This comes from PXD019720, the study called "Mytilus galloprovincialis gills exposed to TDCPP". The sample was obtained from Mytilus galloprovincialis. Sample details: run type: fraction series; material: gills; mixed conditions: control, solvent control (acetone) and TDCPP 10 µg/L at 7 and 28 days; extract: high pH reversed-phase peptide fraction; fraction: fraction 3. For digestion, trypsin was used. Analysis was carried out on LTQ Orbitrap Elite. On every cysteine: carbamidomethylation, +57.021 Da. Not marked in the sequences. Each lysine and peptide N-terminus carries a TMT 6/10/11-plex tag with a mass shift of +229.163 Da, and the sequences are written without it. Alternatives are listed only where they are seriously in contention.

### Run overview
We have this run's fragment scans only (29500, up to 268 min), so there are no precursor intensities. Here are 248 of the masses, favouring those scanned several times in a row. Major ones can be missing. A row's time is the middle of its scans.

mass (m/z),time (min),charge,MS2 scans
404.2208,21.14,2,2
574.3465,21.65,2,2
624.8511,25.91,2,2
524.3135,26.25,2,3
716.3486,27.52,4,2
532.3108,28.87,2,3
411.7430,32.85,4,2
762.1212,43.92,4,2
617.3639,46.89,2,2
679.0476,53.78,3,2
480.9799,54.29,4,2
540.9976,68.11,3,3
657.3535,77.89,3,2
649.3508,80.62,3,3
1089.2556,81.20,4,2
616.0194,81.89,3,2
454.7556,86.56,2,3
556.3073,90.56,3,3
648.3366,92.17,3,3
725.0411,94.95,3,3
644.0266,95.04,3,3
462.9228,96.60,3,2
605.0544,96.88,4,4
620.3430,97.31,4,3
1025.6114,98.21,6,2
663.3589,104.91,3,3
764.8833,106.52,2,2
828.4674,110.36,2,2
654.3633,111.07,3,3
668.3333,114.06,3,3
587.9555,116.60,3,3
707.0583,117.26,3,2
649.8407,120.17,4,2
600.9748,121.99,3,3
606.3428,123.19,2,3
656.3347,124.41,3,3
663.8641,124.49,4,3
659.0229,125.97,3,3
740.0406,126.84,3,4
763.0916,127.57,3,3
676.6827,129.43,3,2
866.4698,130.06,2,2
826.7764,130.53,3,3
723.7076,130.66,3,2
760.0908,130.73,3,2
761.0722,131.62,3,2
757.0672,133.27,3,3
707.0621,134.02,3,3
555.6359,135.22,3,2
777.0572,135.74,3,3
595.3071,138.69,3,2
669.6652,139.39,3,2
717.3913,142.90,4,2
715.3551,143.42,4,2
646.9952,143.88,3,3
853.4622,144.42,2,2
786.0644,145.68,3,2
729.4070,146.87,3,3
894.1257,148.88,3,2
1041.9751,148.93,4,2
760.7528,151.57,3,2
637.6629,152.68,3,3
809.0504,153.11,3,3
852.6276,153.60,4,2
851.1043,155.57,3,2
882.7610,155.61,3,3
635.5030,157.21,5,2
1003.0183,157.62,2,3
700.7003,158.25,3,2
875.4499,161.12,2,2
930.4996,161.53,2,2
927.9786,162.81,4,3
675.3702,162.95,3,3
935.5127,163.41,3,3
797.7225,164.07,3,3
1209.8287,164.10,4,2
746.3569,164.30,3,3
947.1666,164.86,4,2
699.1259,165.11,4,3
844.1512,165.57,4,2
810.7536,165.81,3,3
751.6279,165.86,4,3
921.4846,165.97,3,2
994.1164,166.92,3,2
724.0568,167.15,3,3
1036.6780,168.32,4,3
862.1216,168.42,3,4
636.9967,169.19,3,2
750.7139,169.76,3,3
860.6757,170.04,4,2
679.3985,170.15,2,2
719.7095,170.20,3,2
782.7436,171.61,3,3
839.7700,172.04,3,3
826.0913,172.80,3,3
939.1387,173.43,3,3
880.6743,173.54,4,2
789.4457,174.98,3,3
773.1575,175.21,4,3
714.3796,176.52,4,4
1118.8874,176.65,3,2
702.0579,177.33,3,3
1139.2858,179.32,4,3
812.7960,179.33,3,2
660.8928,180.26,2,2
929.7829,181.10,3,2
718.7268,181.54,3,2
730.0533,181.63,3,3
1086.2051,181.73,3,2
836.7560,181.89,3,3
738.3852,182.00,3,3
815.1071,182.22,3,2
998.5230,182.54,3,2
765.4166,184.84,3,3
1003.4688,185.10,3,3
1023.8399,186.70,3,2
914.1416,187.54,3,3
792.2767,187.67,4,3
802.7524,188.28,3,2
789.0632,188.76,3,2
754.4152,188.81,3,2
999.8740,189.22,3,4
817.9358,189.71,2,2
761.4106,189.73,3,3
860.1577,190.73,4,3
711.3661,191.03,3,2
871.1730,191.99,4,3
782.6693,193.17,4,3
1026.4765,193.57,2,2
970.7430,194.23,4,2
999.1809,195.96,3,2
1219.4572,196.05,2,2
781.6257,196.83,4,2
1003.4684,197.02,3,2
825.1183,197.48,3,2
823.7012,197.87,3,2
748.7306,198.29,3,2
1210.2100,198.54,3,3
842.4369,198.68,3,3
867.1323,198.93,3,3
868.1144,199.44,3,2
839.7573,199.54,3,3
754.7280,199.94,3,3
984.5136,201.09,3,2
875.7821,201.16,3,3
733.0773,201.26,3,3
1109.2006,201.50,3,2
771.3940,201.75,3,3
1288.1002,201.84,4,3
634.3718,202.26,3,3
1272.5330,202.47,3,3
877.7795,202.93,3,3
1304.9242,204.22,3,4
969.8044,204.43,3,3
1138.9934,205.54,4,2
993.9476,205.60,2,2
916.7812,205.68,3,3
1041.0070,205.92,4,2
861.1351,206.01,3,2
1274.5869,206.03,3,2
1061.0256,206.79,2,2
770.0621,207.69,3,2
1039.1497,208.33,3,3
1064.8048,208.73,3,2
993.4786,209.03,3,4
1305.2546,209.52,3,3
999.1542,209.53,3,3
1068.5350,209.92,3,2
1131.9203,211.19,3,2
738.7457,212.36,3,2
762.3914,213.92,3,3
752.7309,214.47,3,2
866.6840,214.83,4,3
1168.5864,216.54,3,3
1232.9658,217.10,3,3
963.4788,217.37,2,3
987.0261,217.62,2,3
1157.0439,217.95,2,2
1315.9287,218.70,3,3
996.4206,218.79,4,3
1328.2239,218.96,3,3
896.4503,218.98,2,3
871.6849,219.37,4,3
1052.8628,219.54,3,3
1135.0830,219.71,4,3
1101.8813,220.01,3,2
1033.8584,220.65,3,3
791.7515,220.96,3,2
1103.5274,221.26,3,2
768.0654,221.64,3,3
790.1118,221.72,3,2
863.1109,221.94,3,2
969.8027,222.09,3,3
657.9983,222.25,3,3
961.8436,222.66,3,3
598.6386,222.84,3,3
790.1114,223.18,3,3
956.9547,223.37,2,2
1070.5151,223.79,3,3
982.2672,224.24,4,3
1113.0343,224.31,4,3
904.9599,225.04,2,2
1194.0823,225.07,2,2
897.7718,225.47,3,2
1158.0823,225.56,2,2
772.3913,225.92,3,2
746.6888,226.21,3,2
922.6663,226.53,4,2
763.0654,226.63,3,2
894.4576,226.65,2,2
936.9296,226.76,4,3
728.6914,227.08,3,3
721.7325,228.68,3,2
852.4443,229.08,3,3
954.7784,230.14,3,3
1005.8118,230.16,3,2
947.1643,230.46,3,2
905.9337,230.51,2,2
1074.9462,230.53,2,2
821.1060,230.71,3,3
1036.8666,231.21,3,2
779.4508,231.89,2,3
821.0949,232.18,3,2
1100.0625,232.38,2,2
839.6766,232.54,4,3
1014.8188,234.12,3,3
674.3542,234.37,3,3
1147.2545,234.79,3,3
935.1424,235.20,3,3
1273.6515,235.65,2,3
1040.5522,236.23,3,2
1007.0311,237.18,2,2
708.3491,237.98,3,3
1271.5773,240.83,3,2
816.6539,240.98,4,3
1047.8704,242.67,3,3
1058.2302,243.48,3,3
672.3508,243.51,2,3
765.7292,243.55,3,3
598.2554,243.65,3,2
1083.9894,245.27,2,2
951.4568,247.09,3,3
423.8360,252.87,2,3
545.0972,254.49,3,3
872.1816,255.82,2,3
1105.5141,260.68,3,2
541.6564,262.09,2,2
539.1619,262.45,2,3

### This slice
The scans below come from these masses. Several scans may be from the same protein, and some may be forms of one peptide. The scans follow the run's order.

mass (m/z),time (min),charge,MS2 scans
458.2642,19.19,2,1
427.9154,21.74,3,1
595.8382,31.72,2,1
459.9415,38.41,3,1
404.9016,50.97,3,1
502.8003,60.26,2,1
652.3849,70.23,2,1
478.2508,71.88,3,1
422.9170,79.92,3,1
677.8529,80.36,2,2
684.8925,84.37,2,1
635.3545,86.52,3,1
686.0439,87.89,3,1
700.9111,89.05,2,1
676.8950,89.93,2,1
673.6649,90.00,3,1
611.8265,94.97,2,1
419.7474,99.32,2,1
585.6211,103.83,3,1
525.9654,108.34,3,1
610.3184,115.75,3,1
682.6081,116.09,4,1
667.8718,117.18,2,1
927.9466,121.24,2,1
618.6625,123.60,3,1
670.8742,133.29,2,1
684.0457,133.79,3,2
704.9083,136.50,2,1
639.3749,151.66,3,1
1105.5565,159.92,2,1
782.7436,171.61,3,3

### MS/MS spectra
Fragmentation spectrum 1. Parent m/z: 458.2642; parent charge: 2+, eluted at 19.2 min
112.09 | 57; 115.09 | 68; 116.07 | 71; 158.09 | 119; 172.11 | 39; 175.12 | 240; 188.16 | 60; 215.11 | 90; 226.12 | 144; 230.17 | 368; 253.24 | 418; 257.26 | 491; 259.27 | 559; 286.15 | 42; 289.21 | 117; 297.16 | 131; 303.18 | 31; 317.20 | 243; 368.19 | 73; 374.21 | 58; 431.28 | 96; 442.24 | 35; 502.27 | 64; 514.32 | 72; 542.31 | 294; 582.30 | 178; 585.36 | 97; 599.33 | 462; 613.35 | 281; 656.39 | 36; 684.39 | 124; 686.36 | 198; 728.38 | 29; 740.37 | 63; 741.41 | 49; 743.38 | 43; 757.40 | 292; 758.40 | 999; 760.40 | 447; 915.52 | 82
Putative peptide: SPQAAGR [firm, 99%]
Labelled peaks: y1 175.12; y3 303.18; y4 374.21; y5 502.27; y6 599.33; b1 317.20; b3 542.31; b4 613.35; b5 684.39; b6 741.41; y1-NH3 158.09; y2-NH3 215.11; y3-NH3 286.15; y6-NH3 582.30; a1 289.21; a3 514.32; a4 585.36; a5 656.39; precursor 915.52; int(PQA) 297.16; int(PQAA) 368.19; imm. R-NH3 112.09; intact tag 230.17

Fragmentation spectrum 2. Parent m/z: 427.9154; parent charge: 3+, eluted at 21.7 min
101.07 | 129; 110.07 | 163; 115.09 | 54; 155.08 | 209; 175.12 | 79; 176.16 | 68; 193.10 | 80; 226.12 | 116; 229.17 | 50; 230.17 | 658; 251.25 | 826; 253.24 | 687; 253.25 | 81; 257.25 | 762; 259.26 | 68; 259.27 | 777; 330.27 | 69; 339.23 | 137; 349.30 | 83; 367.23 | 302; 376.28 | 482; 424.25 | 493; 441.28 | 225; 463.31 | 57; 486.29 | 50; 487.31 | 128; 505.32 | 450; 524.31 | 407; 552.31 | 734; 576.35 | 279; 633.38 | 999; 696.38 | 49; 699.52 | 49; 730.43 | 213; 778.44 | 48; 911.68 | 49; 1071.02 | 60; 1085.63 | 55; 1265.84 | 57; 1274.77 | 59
Putative peptide: HGQPGAEK [firm, 99%]
Labelled peaks: y1 376.28; y2 505.32; y3 576.35; y4 633.38; y5 730.43; b1 367.23; b2 424.25; b3 552.31; y2-H2O 487.31; a1 339.23; a3 524.31; int(PG) 155.08; int(QP) 226.12; imm. Q 101.07; imm. H 110.07; intact tag 230.17

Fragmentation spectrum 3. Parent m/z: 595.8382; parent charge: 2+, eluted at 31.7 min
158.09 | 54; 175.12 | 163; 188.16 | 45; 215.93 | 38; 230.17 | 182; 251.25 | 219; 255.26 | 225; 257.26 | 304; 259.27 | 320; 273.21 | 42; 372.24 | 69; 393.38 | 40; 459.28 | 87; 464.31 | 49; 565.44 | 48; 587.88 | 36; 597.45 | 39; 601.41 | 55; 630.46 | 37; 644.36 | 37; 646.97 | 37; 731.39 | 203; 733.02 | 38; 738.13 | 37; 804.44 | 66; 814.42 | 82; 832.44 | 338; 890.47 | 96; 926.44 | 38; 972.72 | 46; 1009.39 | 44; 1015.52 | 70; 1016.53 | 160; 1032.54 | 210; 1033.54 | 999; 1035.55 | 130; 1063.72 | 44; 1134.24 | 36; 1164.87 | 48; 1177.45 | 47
Putative peptide: AASQGSTIAR [firm, 99%]
Labelled peaks: y1 175.12; y9 890.47; b2 372.24; b3 459.28; b5 644.36; b6 731.39; b7 832.44; y1-NH3 158.09; b7-H2O 814.42; a1 273.21; a7 804.44; intact tag 230.17

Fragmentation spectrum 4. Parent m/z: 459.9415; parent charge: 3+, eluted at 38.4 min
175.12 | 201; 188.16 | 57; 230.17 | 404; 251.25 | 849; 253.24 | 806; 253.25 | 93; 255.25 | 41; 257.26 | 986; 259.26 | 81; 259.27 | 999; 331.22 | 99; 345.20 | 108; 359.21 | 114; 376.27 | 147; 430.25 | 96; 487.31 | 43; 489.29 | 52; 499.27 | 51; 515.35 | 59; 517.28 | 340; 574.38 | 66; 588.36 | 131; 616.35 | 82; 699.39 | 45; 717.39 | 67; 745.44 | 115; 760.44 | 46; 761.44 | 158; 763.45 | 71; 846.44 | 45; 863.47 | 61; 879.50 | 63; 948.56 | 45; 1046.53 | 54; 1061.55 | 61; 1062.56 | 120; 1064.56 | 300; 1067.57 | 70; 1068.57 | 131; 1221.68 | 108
Putative peptide: EASVTEKR [firm, 99%]
Labelled peaks: y1 175.12; y3²⁺ 331.22; y6 948.56; b1 359.21; b2 430.25; b3 517.28; b4 616.35; b5 717.39; b6 846.44; y2-NH3 515.35; y4-NH3 745.44; b3-H2O 499.27; b5-H2O 699.39; a3 489.29; a4 588.36; intact tag 230.17

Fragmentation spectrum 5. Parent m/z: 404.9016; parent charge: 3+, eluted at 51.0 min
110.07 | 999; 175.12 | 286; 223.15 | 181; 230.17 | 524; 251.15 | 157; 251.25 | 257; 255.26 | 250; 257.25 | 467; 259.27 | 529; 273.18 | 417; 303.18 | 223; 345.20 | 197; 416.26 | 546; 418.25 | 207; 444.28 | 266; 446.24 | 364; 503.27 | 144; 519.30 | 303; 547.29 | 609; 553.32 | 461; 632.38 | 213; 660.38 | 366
Putative peptide: DTTLHIQR [firm, 99%]
Labelled peaks: y1 175.12; y2 303.18; y3 416.26; y4 553.32; b1 345.20; b2 446.24; b3 547.29; b4 660.38; a2 418.25; a3 519.30; a4 632.38; int(LH-CO) 223.15; int(LH) 251.15; imm. H 110.07; intact tag 230.17

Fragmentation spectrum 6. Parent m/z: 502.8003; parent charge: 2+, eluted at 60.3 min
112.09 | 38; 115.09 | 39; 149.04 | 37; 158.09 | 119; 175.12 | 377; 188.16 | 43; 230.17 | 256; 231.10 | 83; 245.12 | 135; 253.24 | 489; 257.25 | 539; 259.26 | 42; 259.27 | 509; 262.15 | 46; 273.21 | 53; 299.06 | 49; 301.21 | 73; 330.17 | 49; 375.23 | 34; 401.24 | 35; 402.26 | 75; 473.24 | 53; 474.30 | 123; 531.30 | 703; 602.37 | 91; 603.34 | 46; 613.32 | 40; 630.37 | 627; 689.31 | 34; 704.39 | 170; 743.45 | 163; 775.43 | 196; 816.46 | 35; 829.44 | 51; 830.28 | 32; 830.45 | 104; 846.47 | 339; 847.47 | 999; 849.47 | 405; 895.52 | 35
Putative peptide: ATEVLSR [firm, 99%]
Labelled peaks: y1 175.12; y2 262.15; y3 375.23; y4 474.30; y5 603.34; y6 704.39; b1 301.21; b2 402.26; b3 531.30; b4 630.37; b5 743.45; y1-NH3 158.09; y2-NH3 245.12; a1 273.21; a4 602.37; int(TEV) 330.17; imm. R-NH3 112.09; intact tag 230.17

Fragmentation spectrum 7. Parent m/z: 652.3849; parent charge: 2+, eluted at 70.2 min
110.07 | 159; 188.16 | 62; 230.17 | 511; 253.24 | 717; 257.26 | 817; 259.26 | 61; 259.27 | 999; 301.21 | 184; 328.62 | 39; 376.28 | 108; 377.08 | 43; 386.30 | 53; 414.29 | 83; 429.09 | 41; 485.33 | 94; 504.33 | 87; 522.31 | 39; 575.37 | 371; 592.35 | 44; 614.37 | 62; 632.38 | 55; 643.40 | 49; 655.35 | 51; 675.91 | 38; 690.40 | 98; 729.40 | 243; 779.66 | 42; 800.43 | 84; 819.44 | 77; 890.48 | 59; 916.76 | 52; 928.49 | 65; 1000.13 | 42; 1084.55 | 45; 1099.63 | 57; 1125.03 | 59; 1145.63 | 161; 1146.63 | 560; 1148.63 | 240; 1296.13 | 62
Putative peptide: AIAEN(deam)AGAK [firm, 99%]
Labelled peaks: y1 376.28; y3 504.33; y4 575.37; y5 690.40; y6 819.44; y7 890.48; b1 301.21; b2 414.29; b3 485.33; b4 614.37; b5 729.40; b6 800.43; b8 928.49; a2 386.30; intact tag 230.17

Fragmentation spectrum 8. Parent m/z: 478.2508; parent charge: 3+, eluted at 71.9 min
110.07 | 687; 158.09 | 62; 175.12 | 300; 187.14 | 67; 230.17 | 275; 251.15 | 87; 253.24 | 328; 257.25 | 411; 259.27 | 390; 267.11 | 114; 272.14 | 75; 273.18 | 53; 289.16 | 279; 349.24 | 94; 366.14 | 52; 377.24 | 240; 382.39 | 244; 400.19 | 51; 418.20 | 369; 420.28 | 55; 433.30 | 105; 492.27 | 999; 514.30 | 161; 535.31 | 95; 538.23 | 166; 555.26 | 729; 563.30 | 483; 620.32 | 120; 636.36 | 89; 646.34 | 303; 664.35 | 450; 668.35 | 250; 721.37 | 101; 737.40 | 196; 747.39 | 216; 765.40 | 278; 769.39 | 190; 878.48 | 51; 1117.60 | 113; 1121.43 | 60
Putative peptide: FDATTLHENR [firm, 99%]
Labelled peaks: y1 175.12; y2 289.16; y3 418.20; y4 555.26; y5 668.35; y6 769.39; b1 377.24; b2 492.27; b3 563.30; b4 664.35; b5 765.40; b6 878.48; y1-NH3 158.09; y2-NH3 272.14; y3-H2O 400.19; y4-NH3 538.23; b4-H2O 646.34; b5-H2O 747.39; a1 349.24; a3 535.31; a4 636.36; a5 737.40; int(LH) 251.15; int(HE) 267.11; imm. H 110.07; intact tag 230.17

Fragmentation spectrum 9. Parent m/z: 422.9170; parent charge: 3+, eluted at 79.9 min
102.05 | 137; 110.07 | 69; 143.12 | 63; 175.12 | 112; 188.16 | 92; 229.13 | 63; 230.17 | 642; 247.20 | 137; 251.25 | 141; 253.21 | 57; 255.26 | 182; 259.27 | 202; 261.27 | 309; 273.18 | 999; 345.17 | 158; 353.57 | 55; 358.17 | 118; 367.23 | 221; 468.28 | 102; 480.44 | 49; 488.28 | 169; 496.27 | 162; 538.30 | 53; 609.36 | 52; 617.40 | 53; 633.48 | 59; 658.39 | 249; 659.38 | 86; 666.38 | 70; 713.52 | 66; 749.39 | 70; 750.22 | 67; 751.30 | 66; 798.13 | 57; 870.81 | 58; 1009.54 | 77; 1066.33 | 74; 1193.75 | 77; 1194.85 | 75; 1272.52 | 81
Putative peptide: HELGIEIAR [firm, 99%]
Labelled peaks: y1 175.12; y4 488.28; y6 658.39; b1 367.23; b2 496.27; b3 609.36; b4 666.38; y2-NH3 229.13; a2 468.28; imm. E 102.05; imm. H 110.07; intact tag 230.17

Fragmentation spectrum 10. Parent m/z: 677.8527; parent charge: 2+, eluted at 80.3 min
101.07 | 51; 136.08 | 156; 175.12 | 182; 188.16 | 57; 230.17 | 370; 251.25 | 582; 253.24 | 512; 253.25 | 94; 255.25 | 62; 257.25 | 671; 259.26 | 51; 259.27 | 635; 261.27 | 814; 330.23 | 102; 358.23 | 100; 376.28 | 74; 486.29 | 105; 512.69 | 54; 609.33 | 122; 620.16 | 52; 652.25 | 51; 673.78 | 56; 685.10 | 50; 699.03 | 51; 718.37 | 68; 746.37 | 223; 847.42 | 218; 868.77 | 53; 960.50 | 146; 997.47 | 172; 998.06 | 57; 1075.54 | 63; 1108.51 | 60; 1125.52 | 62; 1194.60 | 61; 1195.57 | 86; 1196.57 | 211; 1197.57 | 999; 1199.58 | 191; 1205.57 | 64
Putative peptide: QQMETIYGR [firm, 99%]
Labelled peaks: y1 175.12; y5 609.33; y8 997.47; b1 358.23; b2 486.29; b4 746.37; b5 847.42; b6 960.50; a1 330.23; a4 718.37; imm. Q 101.07; imm. Y 136.08; intact tag 230.17

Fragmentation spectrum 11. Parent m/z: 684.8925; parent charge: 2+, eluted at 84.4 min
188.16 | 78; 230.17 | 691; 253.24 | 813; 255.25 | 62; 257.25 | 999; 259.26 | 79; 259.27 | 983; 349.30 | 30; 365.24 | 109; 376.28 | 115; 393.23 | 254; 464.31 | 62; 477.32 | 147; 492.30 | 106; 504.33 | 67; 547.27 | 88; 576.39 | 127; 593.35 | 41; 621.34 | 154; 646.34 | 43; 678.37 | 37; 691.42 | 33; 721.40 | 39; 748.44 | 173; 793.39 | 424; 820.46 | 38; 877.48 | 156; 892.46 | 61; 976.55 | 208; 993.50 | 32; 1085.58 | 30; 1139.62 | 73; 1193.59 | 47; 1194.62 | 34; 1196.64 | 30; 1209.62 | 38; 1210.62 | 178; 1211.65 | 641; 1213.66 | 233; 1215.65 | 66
Putative peptide: YVEGDVTK [firm, 99%]
Labelled peaks: y1 376.28; y2 477.32; y3 576.39; y4 691.42; y5 748.44; y6 877.48; y7 976.55; b1 393.23; b2 492.30; b3 621.34; b4 678.37; b5 793.39; b6 892.46; b7 993.50; a1 365.24; a2 464.31; a3 593.35; intact tag 230.17

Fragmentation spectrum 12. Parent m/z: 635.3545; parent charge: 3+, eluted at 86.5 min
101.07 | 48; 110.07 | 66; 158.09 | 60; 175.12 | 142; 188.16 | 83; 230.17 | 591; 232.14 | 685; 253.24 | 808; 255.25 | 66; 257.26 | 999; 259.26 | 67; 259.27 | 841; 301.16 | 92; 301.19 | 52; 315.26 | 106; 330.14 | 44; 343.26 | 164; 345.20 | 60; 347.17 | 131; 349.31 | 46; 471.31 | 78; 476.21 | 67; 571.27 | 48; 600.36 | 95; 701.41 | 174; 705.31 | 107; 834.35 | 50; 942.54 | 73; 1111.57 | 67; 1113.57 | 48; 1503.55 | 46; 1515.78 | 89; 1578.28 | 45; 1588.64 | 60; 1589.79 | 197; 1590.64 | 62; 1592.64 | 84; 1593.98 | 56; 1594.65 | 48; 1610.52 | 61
Putative peptide: LQETIQKEEN(deam)GR [good, 90%]
Labelled peaks: y1 175.12; y2 232.14; y3 347.17; y4 476.21; b1 343.26; b2 471.31; b3 600.36; b4 701.41; b6 942.54; y1-NH3 158.09; y3-NH3 330.14; a1 315.26; imm. Q 101.07; intact tag 230.17

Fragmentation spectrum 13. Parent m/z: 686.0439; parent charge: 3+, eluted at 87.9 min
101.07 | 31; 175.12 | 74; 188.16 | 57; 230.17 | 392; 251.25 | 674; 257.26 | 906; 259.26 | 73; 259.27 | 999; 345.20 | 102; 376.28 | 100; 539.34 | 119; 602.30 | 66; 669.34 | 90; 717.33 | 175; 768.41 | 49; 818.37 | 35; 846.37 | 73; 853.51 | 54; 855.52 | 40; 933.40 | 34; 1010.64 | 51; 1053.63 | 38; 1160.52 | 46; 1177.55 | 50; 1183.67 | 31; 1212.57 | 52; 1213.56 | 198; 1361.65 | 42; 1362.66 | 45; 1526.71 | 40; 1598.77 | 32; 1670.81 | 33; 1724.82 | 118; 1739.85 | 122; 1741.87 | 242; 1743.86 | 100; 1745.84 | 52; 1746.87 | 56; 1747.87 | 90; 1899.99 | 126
Putative peptide: DQEDESLNKYK [good, 90%]
Labelled peaks: y1 376.28; y2 539.34; y4 1010.64; b1 345.20; b3 602.30; b4 717.33; b5 846.37; b6 933.40; b8 1160.52; a5 818.37; imm. Q 101.07; intact tag 230.17

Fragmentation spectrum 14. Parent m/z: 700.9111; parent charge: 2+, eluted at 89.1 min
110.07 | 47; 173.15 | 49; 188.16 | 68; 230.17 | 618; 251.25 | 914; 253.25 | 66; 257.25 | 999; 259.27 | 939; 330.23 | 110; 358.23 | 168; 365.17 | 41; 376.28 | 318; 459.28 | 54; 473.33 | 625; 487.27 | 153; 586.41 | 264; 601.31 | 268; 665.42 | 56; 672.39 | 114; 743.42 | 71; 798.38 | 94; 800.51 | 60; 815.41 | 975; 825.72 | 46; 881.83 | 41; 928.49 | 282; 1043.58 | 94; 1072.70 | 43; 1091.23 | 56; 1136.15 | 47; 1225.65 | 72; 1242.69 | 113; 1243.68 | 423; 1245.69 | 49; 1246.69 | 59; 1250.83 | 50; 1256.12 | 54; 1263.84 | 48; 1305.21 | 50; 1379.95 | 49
Putative peptide: QENVDLPK [firm, 99%]
Labelled peaks: y1 376.28; y2 473.33; y3 586.41; y5 800.51; b1 358.23; b2 487.27; b3 601.31; b5 815.41; b6 928.49; b5-NH3 798.38; a1 330.23; a2 459.28; intact tag 230.17

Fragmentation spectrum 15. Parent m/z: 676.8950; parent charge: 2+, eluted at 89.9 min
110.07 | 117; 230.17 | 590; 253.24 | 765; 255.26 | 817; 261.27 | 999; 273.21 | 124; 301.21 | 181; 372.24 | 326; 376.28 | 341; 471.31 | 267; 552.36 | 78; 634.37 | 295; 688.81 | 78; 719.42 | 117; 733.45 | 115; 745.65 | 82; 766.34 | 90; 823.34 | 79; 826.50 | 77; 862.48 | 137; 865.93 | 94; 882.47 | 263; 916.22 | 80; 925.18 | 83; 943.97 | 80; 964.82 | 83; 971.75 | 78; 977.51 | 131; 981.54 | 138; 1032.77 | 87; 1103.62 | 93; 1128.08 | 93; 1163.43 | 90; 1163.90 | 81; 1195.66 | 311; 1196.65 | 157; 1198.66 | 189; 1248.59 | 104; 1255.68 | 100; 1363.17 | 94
Putative peptide: AAVYVEDK [firm, 99%]
Labelled peaks: y1 376.28; y4 719.42; y5 882.47; y6 981.54; b1 301.21; b2 372.24; b3 471.31; b4 634.37; b5 733.45; b6 862.48; b7 977.51; a1 273.21; intact tag 230.17

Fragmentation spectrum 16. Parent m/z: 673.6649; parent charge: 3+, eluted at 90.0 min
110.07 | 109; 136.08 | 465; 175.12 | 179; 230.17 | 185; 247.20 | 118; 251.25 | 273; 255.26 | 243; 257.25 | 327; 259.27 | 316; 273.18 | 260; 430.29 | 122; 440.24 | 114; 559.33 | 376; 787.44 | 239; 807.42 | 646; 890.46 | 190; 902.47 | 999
Putative peptide: TVELDDYM(ox)GGGPVQHR [good, 90%]
Labelled peaks: y1 175.12; y3 440.24; y8 807.42; b2 430.29; b3 559.33; b5 787.44; b6 902.47; y9-CH4SO 890.46; imm. H 110.07; imm. Y 136.08; intact tag 230.17

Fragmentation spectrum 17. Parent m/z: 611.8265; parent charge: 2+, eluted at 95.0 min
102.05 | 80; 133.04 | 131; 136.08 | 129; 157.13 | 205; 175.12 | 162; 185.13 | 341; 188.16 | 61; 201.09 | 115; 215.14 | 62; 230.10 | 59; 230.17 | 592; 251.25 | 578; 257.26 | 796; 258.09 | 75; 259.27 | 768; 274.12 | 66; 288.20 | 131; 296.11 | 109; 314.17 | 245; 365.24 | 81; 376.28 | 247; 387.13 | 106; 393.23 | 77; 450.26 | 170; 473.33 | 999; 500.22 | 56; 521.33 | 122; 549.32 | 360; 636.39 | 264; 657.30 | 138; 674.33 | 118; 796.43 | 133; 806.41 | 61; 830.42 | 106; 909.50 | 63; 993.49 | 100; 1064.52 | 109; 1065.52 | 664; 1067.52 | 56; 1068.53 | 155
Putative peptide: YGVPCELR [firm, 99%]
Labelled peaks: y1 175.12; y2 288.20; y5 674.33; y7 830.42; b1 393.23; b2 450.26; b3 549.32; b5 806.41; y5-NH3 657.30; a1 365.24; a3 521.33; imm. E 102.05; imm. C(cam) 133.04; imm. Y 136.08; intact tag 230.17

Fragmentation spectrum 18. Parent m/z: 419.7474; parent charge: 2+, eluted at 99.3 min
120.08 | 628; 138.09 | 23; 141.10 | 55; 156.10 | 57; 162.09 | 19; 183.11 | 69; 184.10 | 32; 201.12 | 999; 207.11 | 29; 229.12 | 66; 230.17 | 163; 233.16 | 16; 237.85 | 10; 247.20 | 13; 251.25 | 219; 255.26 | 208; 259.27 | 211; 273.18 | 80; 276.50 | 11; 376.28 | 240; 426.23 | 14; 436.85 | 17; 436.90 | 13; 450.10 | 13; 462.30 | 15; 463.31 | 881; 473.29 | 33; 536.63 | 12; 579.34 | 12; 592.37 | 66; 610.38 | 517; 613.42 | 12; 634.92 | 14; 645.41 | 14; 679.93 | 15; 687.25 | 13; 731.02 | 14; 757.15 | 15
Putative peptide: no peptide assigned

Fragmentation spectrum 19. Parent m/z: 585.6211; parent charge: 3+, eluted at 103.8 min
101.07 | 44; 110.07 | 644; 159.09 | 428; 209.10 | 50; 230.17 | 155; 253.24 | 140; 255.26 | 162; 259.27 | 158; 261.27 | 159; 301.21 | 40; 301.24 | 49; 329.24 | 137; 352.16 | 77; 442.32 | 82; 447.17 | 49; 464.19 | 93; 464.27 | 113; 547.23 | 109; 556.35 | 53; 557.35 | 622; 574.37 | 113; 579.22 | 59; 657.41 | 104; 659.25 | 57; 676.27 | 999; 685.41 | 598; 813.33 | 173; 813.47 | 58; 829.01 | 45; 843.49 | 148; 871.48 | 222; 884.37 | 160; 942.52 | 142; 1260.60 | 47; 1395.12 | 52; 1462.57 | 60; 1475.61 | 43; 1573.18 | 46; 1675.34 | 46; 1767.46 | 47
Putative peptide: VLDQWAHPDRCE [firm, 99%]
Labelled peaks: y3 464.19; y4 579.22; y5 676.27; y6 813.33; y7 884.37; b1 329.24; b2 442.32; b3 557.35; b4 685.41; b5 871.48; b6 942.52; y3-NH3 447.17; y5-NH3 659.25; a1 301.24; a4 657.41; a5 843.49; int(AH) 209.10; imm. Q 101.07; imm. H 110.07; imm. W 159.09; intact tag 230.17

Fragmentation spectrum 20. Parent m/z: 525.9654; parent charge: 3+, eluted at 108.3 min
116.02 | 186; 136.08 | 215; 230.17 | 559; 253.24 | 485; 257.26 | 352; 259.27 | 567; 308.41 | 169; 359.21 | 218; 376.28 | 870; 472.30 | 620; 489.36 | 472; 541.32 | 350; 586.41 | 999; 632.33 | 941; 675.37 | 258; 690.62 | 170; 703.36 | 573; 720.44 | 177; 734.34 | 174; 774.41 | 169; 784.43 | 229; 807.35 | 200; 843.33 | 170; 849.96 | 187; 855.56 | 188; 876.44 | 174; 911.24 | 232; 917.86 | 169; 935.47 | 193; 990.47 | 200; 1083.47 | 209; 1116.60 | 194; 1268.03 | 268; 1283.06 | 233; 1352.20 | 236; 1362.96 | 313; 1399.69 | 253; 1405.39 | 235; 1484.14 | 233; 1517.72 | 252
Putative peptide: ELCAATDPIK [firm, 99%]
Labelled peaks: y1 376.28; y2 489.36; y3 586.41; b1 359.21; b2 472.30; b3 632.33; b4 703.36; b5 774.41; b7 990.47; a4 675.37; intact tag 230.17

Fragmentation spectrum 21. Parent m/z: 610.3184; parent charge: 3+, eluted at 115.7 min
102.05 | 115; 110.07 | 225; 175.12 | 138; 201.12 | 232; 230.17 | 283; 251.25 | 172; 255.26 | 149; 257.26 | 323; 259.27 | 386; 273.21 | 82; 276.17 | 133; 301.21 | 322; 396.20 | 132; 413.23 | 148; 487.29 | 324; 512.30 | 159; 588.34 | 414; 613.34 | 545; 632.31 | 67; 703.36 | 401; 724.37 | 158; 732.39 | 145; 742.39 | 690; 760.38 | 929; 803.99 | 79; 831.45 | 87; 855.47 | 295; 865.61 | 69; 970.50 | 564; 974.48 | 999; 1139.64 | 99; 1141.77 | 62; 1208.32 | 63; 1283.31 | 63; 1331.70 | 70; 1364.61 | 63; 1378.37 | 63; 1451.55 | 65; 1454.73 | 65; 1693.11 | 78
Putative peptide: WTNEVDLETVHTR [firm, 99%]
Labelled peaks: y1 175.12; y2 276.17; y3 413.23; y4 512.30; y5 613.34; y6 742.39; y7 855.47; y8 970.50; b4 760.38; b6 974.48; y3-NH3 396.20; y6-H2O 724.37; a4 732.39; int(TV) 201.12; imm. E 102.05; imm. H 110.07; intact tag 230.17

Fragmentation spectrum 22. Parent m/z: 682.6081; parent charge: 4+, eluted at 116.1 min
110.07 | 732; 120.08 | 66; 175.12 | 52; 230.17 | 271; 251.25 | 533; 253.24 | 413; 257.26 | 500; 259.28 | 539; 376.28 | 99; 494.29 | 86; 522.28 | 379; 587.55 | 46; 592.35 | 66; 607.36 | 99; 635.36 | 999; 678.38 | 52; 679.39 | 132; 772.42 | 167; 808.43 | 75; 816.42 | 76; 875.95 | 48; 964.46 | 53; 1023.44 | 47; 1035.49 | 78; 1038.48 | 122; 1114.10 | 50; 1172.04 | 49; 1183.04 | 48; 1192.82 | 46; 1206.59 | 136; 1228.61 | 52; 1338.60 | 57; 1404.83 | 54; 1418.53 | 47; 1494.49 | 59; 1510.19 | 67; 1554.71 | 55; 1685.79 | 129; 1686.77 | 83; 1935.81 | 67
Putative peptide: YELHIAGGFKDDDESSEK [good, 90%]
Labelled peaks: y1 376.28; y3 592.35; y4 679.39; y5 808.43; y7 1038.48; b2 522.28; b3 635.36; b4 772.42; a2 494.29; a3 607.36; imm. H 110.07; imm. F 120.08; intact tag 230.17

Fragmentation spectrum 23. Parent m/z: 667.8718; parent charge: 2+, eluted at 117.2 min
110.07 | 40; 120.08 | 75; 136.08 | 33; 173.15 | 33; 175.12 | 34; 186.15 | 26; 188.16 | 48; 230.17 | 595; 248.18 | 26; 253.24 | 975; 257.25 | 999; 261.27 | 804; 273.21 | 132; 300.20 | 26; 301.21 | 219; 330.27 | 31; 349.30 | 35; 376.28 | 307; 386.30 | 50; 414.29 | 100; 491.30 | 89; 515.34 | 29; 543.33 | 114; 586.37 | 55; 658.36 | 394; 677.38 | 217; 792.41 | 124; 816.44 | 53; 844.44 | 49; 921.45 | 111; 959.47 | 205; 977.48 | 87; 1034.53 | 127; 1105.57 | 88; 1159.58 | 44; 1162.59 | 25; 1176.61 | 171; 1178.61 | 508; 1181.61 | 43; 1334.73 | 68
Putative peptide: ALEDWDK [firm, 99%]
Labelled peaks: y1 376.28; y2 491.30; y3 677.38; y4 792.41; y5 921.45; y6 1034.53; b1 301.21; b2 414.29; b3 543.33; b4 658.36; b5 844.44; b6 959.47; a1 273.21; a2 386.30; a3 515.34; a5 816.44; precursor 1334.73; intact tag 230.17

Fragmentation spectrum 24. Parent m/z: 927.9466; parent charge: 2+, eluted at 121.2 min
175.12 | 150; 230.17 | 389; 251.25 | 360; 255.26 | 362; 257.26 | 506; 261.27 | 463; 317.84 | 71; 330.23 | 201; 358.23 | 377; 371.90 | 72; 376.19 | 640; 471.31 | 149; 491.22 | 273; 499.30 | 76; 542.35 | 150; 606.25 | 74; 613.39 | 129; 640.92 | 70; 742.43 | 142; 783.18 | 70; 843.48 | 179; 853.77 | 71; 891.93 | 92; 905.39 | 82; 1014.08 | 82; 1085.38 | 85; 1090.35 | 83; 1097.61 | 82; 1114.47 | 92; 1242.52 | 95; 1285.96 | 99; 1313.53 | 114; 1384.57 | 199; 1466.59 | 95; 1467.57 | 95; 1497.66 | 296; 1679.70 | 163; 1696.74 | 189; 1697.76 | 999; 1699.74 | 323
Putative peptide: QLAAETQMFDDGSGR [firm, 99%]
Labelled peaks: y1 175.12; y4 376.19; y5 491.22; y6 606.25; y11 1242.52; y12 1313.53; y13 1384.57; y14 1497.66; b1 358.23; b2 471.31; b3 542.35; b4 613.39; b5 742.43; b6 843.48; a1 330.23; intact tag 230.17

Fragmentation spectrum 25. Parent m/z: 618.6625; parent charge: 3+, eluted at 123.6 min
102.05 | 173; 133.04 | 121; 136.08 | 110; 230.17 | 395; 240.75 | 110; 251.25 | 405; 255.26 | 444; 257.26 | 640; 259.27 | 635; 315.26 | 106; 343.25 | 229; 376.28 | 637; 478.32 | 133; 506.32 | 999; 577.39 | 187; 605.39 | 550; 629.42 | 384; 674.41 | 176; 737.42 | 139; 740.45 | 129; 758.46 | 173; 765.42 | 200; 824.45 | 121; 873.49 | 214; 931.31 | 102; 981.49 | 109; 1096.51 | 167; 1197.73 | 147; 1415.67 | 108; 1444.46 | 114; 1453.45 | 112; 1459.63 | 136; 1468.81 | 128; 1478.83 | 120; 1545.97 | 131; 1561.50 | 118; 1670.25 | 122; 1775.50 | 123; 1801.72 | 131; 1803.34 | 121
Putative peptide: LYVCSEDEGT(-h2o)LK [good, 85%]
Labelled peaks: y1 376.28; y4 629.42; y5 758.46; y6 873.49; b1 343.25; b2 506.32; b3 605.39; b4 765.42; b6 981.49; b7 1096.51; y5-H2O 740.45; a1 315.26; a2 478.32; a3 577.39; a4 737.42; imm. E 102.05; imm. C(cam) 133.04; imm. Y 136.08; intact tag 230.17

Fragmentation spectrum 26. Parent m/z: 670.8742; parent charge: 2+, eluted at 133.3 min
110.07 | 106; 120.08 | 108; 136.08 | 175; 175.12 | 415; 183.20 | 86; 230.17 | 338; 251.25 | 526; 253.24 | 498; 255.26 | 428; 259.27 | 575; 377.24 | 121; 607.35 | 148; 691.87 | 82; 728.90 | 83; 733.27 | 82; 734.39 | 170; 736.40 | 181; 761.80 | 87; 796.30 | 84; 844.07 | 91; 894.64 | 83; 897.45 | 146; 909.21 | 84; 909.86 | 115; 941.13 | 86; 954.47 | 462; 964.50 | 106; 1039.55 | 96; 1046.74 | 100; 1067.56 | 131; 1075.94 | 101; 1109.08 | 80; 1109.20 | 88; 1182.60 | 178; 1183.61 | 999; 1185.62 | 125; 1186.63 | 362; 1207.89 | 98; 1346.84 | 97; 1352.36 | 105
Putative peptide: FVEEYGLVR [firm, 99%]
Labelled peaks: y1 175.12; y5 607.35; y6 736.40; y8 964.50; b1 377.24; b4 734.39; b5 897.45; b6 954.47; b7 1067.56; imm. F 120.08; imm. Y 136.08; intact tag 230.17

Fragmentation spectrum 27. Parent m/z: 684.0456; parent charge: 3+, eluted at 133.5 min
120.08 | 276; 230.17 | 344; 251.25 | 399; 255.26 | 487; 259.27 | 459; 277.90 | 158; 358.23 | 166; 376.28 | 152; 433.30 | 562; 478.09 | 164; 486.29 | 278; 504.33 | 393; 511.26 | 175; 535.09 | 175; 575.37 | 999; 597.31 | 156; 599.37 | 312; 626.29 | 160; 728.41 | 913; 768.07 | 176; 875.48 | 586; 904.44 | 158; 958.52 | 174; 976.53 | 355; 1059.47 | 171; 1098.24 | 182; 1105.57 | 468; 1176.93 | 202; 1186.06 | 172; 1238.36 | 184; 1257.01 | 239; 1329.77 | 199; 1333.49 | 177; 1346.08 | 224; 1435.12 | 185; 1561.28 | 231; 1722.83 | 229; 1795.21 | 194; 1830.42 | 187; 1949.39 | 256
Putative peptide: QQIEFTEEQIAAGK [firm, 99%]
Labelled peaks: y1 376.28; y2 433.30; y3 504.33; y4 575.37; b1 358.23; b2 486.29; b3 599.37; b4 728.41; b5 875.48; b6 976.53; b7 1105.57; b6-H2O 958.52; imm. F 120.08; intact tag 230.17

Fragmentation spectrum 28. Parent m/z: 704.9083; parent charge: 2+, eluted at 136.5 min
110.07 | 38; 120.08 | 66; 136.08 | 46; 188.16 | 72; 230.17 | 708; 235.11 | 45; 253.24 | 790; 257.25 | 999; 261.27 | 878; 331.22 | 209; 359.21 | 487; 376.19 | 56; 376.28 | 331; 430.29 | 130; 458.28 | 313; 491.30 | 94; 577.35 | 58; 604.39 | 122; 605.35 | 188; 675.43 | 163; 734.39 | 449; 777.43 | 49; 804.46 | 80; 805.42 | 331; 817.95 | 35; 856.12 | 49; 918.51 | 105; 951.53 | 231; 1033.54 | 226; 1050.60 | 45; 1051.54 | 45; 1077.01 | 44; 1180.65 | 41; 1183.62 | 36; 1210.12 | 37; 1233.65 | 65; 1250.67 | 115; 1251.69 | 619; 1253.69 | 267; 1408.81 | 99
Putative peptide: EVFEALDK [firm, 99%]
Labelled peaks: y1 376.28; y2 491.30; y3 604.39; y4 675.43; y5 804.46; y6 951.53; y7 1050.60; b1 359.21; b2 458.28; b3 605.35; b4 734.39; b5 805.42; b6 918.51; b7 1033.54; a1 331.22; a2 430.29; a3 577.35; a5 777.43; precursor 1408.81; int(VFE) 376.19; imm. F 120.08; intact tag 230.17

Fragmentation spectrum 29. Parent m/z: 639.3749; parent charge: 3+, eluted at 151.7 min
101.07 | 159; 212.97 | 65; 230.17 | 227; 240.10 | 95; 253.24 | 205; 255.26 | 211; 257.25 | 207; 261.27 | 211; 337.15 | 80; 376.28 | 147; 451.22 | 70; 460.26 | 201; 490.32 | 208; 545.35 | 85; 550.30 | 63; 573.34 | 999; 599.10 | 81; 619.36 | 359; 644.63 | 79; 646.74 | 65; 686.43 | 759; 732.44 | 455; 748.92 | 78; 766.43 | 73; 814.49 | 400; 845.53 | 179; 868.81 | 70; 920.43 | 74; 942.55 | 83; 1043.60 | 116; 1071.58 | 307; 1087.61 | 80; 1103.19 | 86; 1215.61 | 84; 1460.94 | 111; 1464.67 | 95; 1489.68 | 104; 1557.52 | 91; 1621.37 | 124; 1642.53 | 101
Putative peptide: ETIIQQEILENK [firm, 99%]
Labelled peaks: y1 376.28; y2 490.32; y3 619.36; y4 732.44; y5 845.53; b2 460.26; b3 573.34; b4 686.43; b5 814.49; b6 942.55; b7 1071.58; a3 545.35; a7 1043.60; imm. Q 101.07; intact tag 230.17

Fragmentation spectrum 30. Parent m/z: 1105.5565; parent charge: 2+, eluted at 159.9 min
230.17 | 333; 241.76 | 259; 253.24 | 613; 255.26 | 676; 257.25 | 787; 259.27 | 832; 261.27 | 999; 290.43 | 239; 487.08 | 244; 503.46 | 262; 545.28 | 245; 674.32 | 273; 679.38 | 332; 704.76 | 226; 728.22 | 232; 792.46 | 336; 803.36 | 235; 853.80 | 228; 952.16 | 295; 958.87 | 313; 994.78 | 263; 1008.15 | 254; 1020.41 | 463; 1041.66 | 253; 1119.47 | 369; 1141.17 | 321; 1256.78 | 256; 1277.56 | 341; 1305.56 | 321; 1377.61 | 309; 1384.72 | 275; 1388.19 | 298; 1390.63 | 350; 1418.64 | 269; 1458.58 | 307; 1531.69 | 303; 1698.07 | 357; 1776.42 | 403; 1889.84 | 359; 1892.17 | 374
Putative peptide: AEDEEGCVWLLSESK [firm, 99%]
Labelled peaks: y4 679.38; y5 792.46; b3 545.28; b4 674.32; b5 803.36; b7 1020.41; b8 1119.47; b9 1305.56; b10 1418.64; a9 1277.56; intact tag 230.17

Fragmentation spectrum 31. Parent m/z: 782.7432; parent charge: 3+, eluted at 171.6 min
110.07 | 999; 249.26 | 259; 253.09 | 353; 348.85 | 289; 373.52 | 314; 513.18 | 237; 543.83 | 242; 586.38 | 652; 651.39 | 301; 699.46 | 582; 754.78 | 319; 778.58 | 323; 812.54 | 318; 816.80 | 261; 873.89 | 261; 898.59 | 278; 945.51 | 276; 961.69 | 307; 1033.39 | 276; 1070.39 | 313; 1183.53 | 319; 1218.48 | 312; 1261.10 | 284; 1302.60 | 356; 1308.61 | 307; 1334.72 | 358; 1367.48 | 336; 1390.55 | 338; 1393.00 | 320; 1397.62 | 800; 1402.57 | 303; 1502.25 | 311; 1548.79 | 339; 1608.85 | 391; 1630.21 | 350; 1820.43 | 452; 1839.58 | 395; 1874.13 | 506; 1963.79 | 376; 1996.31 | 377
Putative peptide: LAATLIHDVDSEYNVETAR [good, 90%]
Labelled peaks: y10 1183.53; y12 1397.62; b4 586.38; b5 699.46; b6 812.54; imm. H 110.07

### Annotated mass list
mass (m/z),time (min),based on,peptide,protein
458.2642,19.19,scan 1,SPQAAGR,Obg-like ATPase 1 (A0A8B6FBK7)
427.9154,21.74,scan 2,HGQPGAEK,NADP-dependent oxidoreductase domain-containing protein (A0A8B6GIM7)
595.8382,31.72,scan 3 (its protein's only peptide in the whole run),AASQGSTIAR,SEL1 protein (A0A8B6CM89) (rests on one peptide)
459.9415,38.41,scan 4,EASVTEKR,Advillin (A0A8B6C281)
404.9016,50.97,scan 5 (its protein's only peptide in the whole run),DTTLHIQR,Amine oxidase (A0A8B6DLG4) (rests on one peptide)
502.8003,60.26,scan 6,ATEVLSR,T-complex protein 1 subunit theta (A0A8B6CDY5)
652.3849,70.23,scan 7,AIAEN(deam)AGAK,T-complex protein 1 subunit theta (A0A8B6CDY5)
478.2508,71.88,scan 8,FDATTLHENR,Advillin (A0A8B6C281)
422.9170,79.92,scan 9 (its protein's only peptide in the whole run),HELGIEIAR,Lebercilin domain-containing protein (A0A8B6E9Q6) (rests on one peptide)
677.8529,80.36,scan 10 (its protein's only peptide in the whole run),QQMETIYGR,Death domain-containing protein (A0A8B6G482) (rests on one peptide)
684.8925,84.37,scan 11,YVEGDVTK,T-complex protein 1 subunit theta (A0A8B6CDY5)
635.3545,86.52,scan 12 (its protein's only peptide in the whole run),LQETIQKEEN(deam)GR,Dynein regulatory complex protein 9 (A0A8B6BYY8) (rests on one peptide)
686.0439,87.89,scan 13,DQEDESLNKYK,Rho GDP-dissociation inhibitor 3 (A0A8B6CIZ4)
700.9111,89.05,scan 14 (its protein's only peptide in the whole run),QENVDLPK,"Lectin, mannose-binding 1 (A0A8B6CGY0) (rests on one peptide)"
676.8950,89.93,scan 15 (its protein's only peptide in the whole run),AAVYVEDK,Neurabin (A0A8B6DH68) (rests on one peptide)
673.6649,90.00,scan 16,TVELDDYM(ox)GGGPVQHR,Advillin (A0A8B6C281)
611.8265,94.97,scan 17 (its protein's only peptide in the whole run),YGVPCELR,Phosphoribosylaminoimidazole carboxylase / phosphoribosylaminoimidazole-succinocarboxamide synthase (A0A8B6DDU4) (rests on one peptide)
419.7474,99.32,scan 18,unlabelled,-
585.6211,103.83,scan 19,VLDQWAHPDRCE,NADP-dependent oxidoreductase domain-containing protein (A0A8B6GIM7)
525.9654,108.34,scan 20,ELCAATDPIK,NADP-dependent oxidoreductase domain-containing protein (A0A8B6GIM7)
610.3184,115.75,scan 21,WTNEVDLETVHTR,a variant or close relative of Uncharacterized protein (A0A3R5Q1G5)
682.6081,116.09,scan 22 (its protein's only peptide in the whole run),YELHIAGGFKDDDESSEK,Protein N-terminal asparagine amidohydrolase (A0A8B6F376) (rests on one peptide)
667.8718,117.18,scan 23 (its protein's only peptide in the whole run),ALEDWDK,Tetraspanin (A0A8B6C4U4) (rests on one peptide)
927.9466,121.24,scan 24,QLAAETQMFDDGSGR,Advillin (A0A8B6C281)
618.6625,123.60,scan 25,LYVCSEDEGT(-h2o)LK,Advillin (A0A8B6C281)
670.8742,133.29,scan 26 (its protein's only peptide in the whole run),FVEEYGLVR,Adenylate/nucleoside-diphosphate kinase (A0A8B6FU46) (rests on one peptide)
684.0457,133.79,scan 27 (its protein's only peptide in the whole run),QQIEFTEEQIAAGK,Transgelin (A0A8B6CXE7) (rests on one peptide)
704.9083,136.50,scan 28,EVFEALDK,NADP-dependent oxidoreductase domain-containing protein (A0A8B6GIM7)
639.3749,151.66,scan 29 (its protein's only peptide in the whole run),ETIIQQEILENK,A-kinase anchor protein 2 C-terminal domain-containing protein (A0A8B6H5M6) (rests on one peptide)
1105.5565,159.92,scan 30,AEDEEGCVWLLSESK,Uncharacterized protein (A0A3R5Q1G5)
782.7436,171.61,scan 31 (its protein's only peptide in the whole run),LAATLIHDVDSEYNVETAR,Tripartite motif-containing protein 2/3 (A0A8B6EQ81) (rests on one peptide)

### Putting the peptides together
- Scans 2, 19, 20 and 28: 4 peptides of NADP-dependent oxidoreductase domain-containing protein (MGAL_10B014845, A0A8B6GIM7). These scans cover residues 66-81, 136-145 and 151-162 of its 162 residues.
- Scans 4, 8, 16, 24 and 25: 5 peptides of Advillin (MGAL_10B091153, A0A8B6C281). These scans cover residues 84-99, 184-191, 263-274 and 380-404 of its 794 residues.
- Scans 6, 7 and 11: 3 peptides of T-complex protein 1 subunit theta (MGAL_10B079740, A0A8B6CDY5). These scans cover residues 226-233 and 451-466 of its 544 residues.
- Scans 21 and 30: 2 peptides of Uncharacterized protein (AM593_04984, A0A3R5Q1G5) or of its close relatives.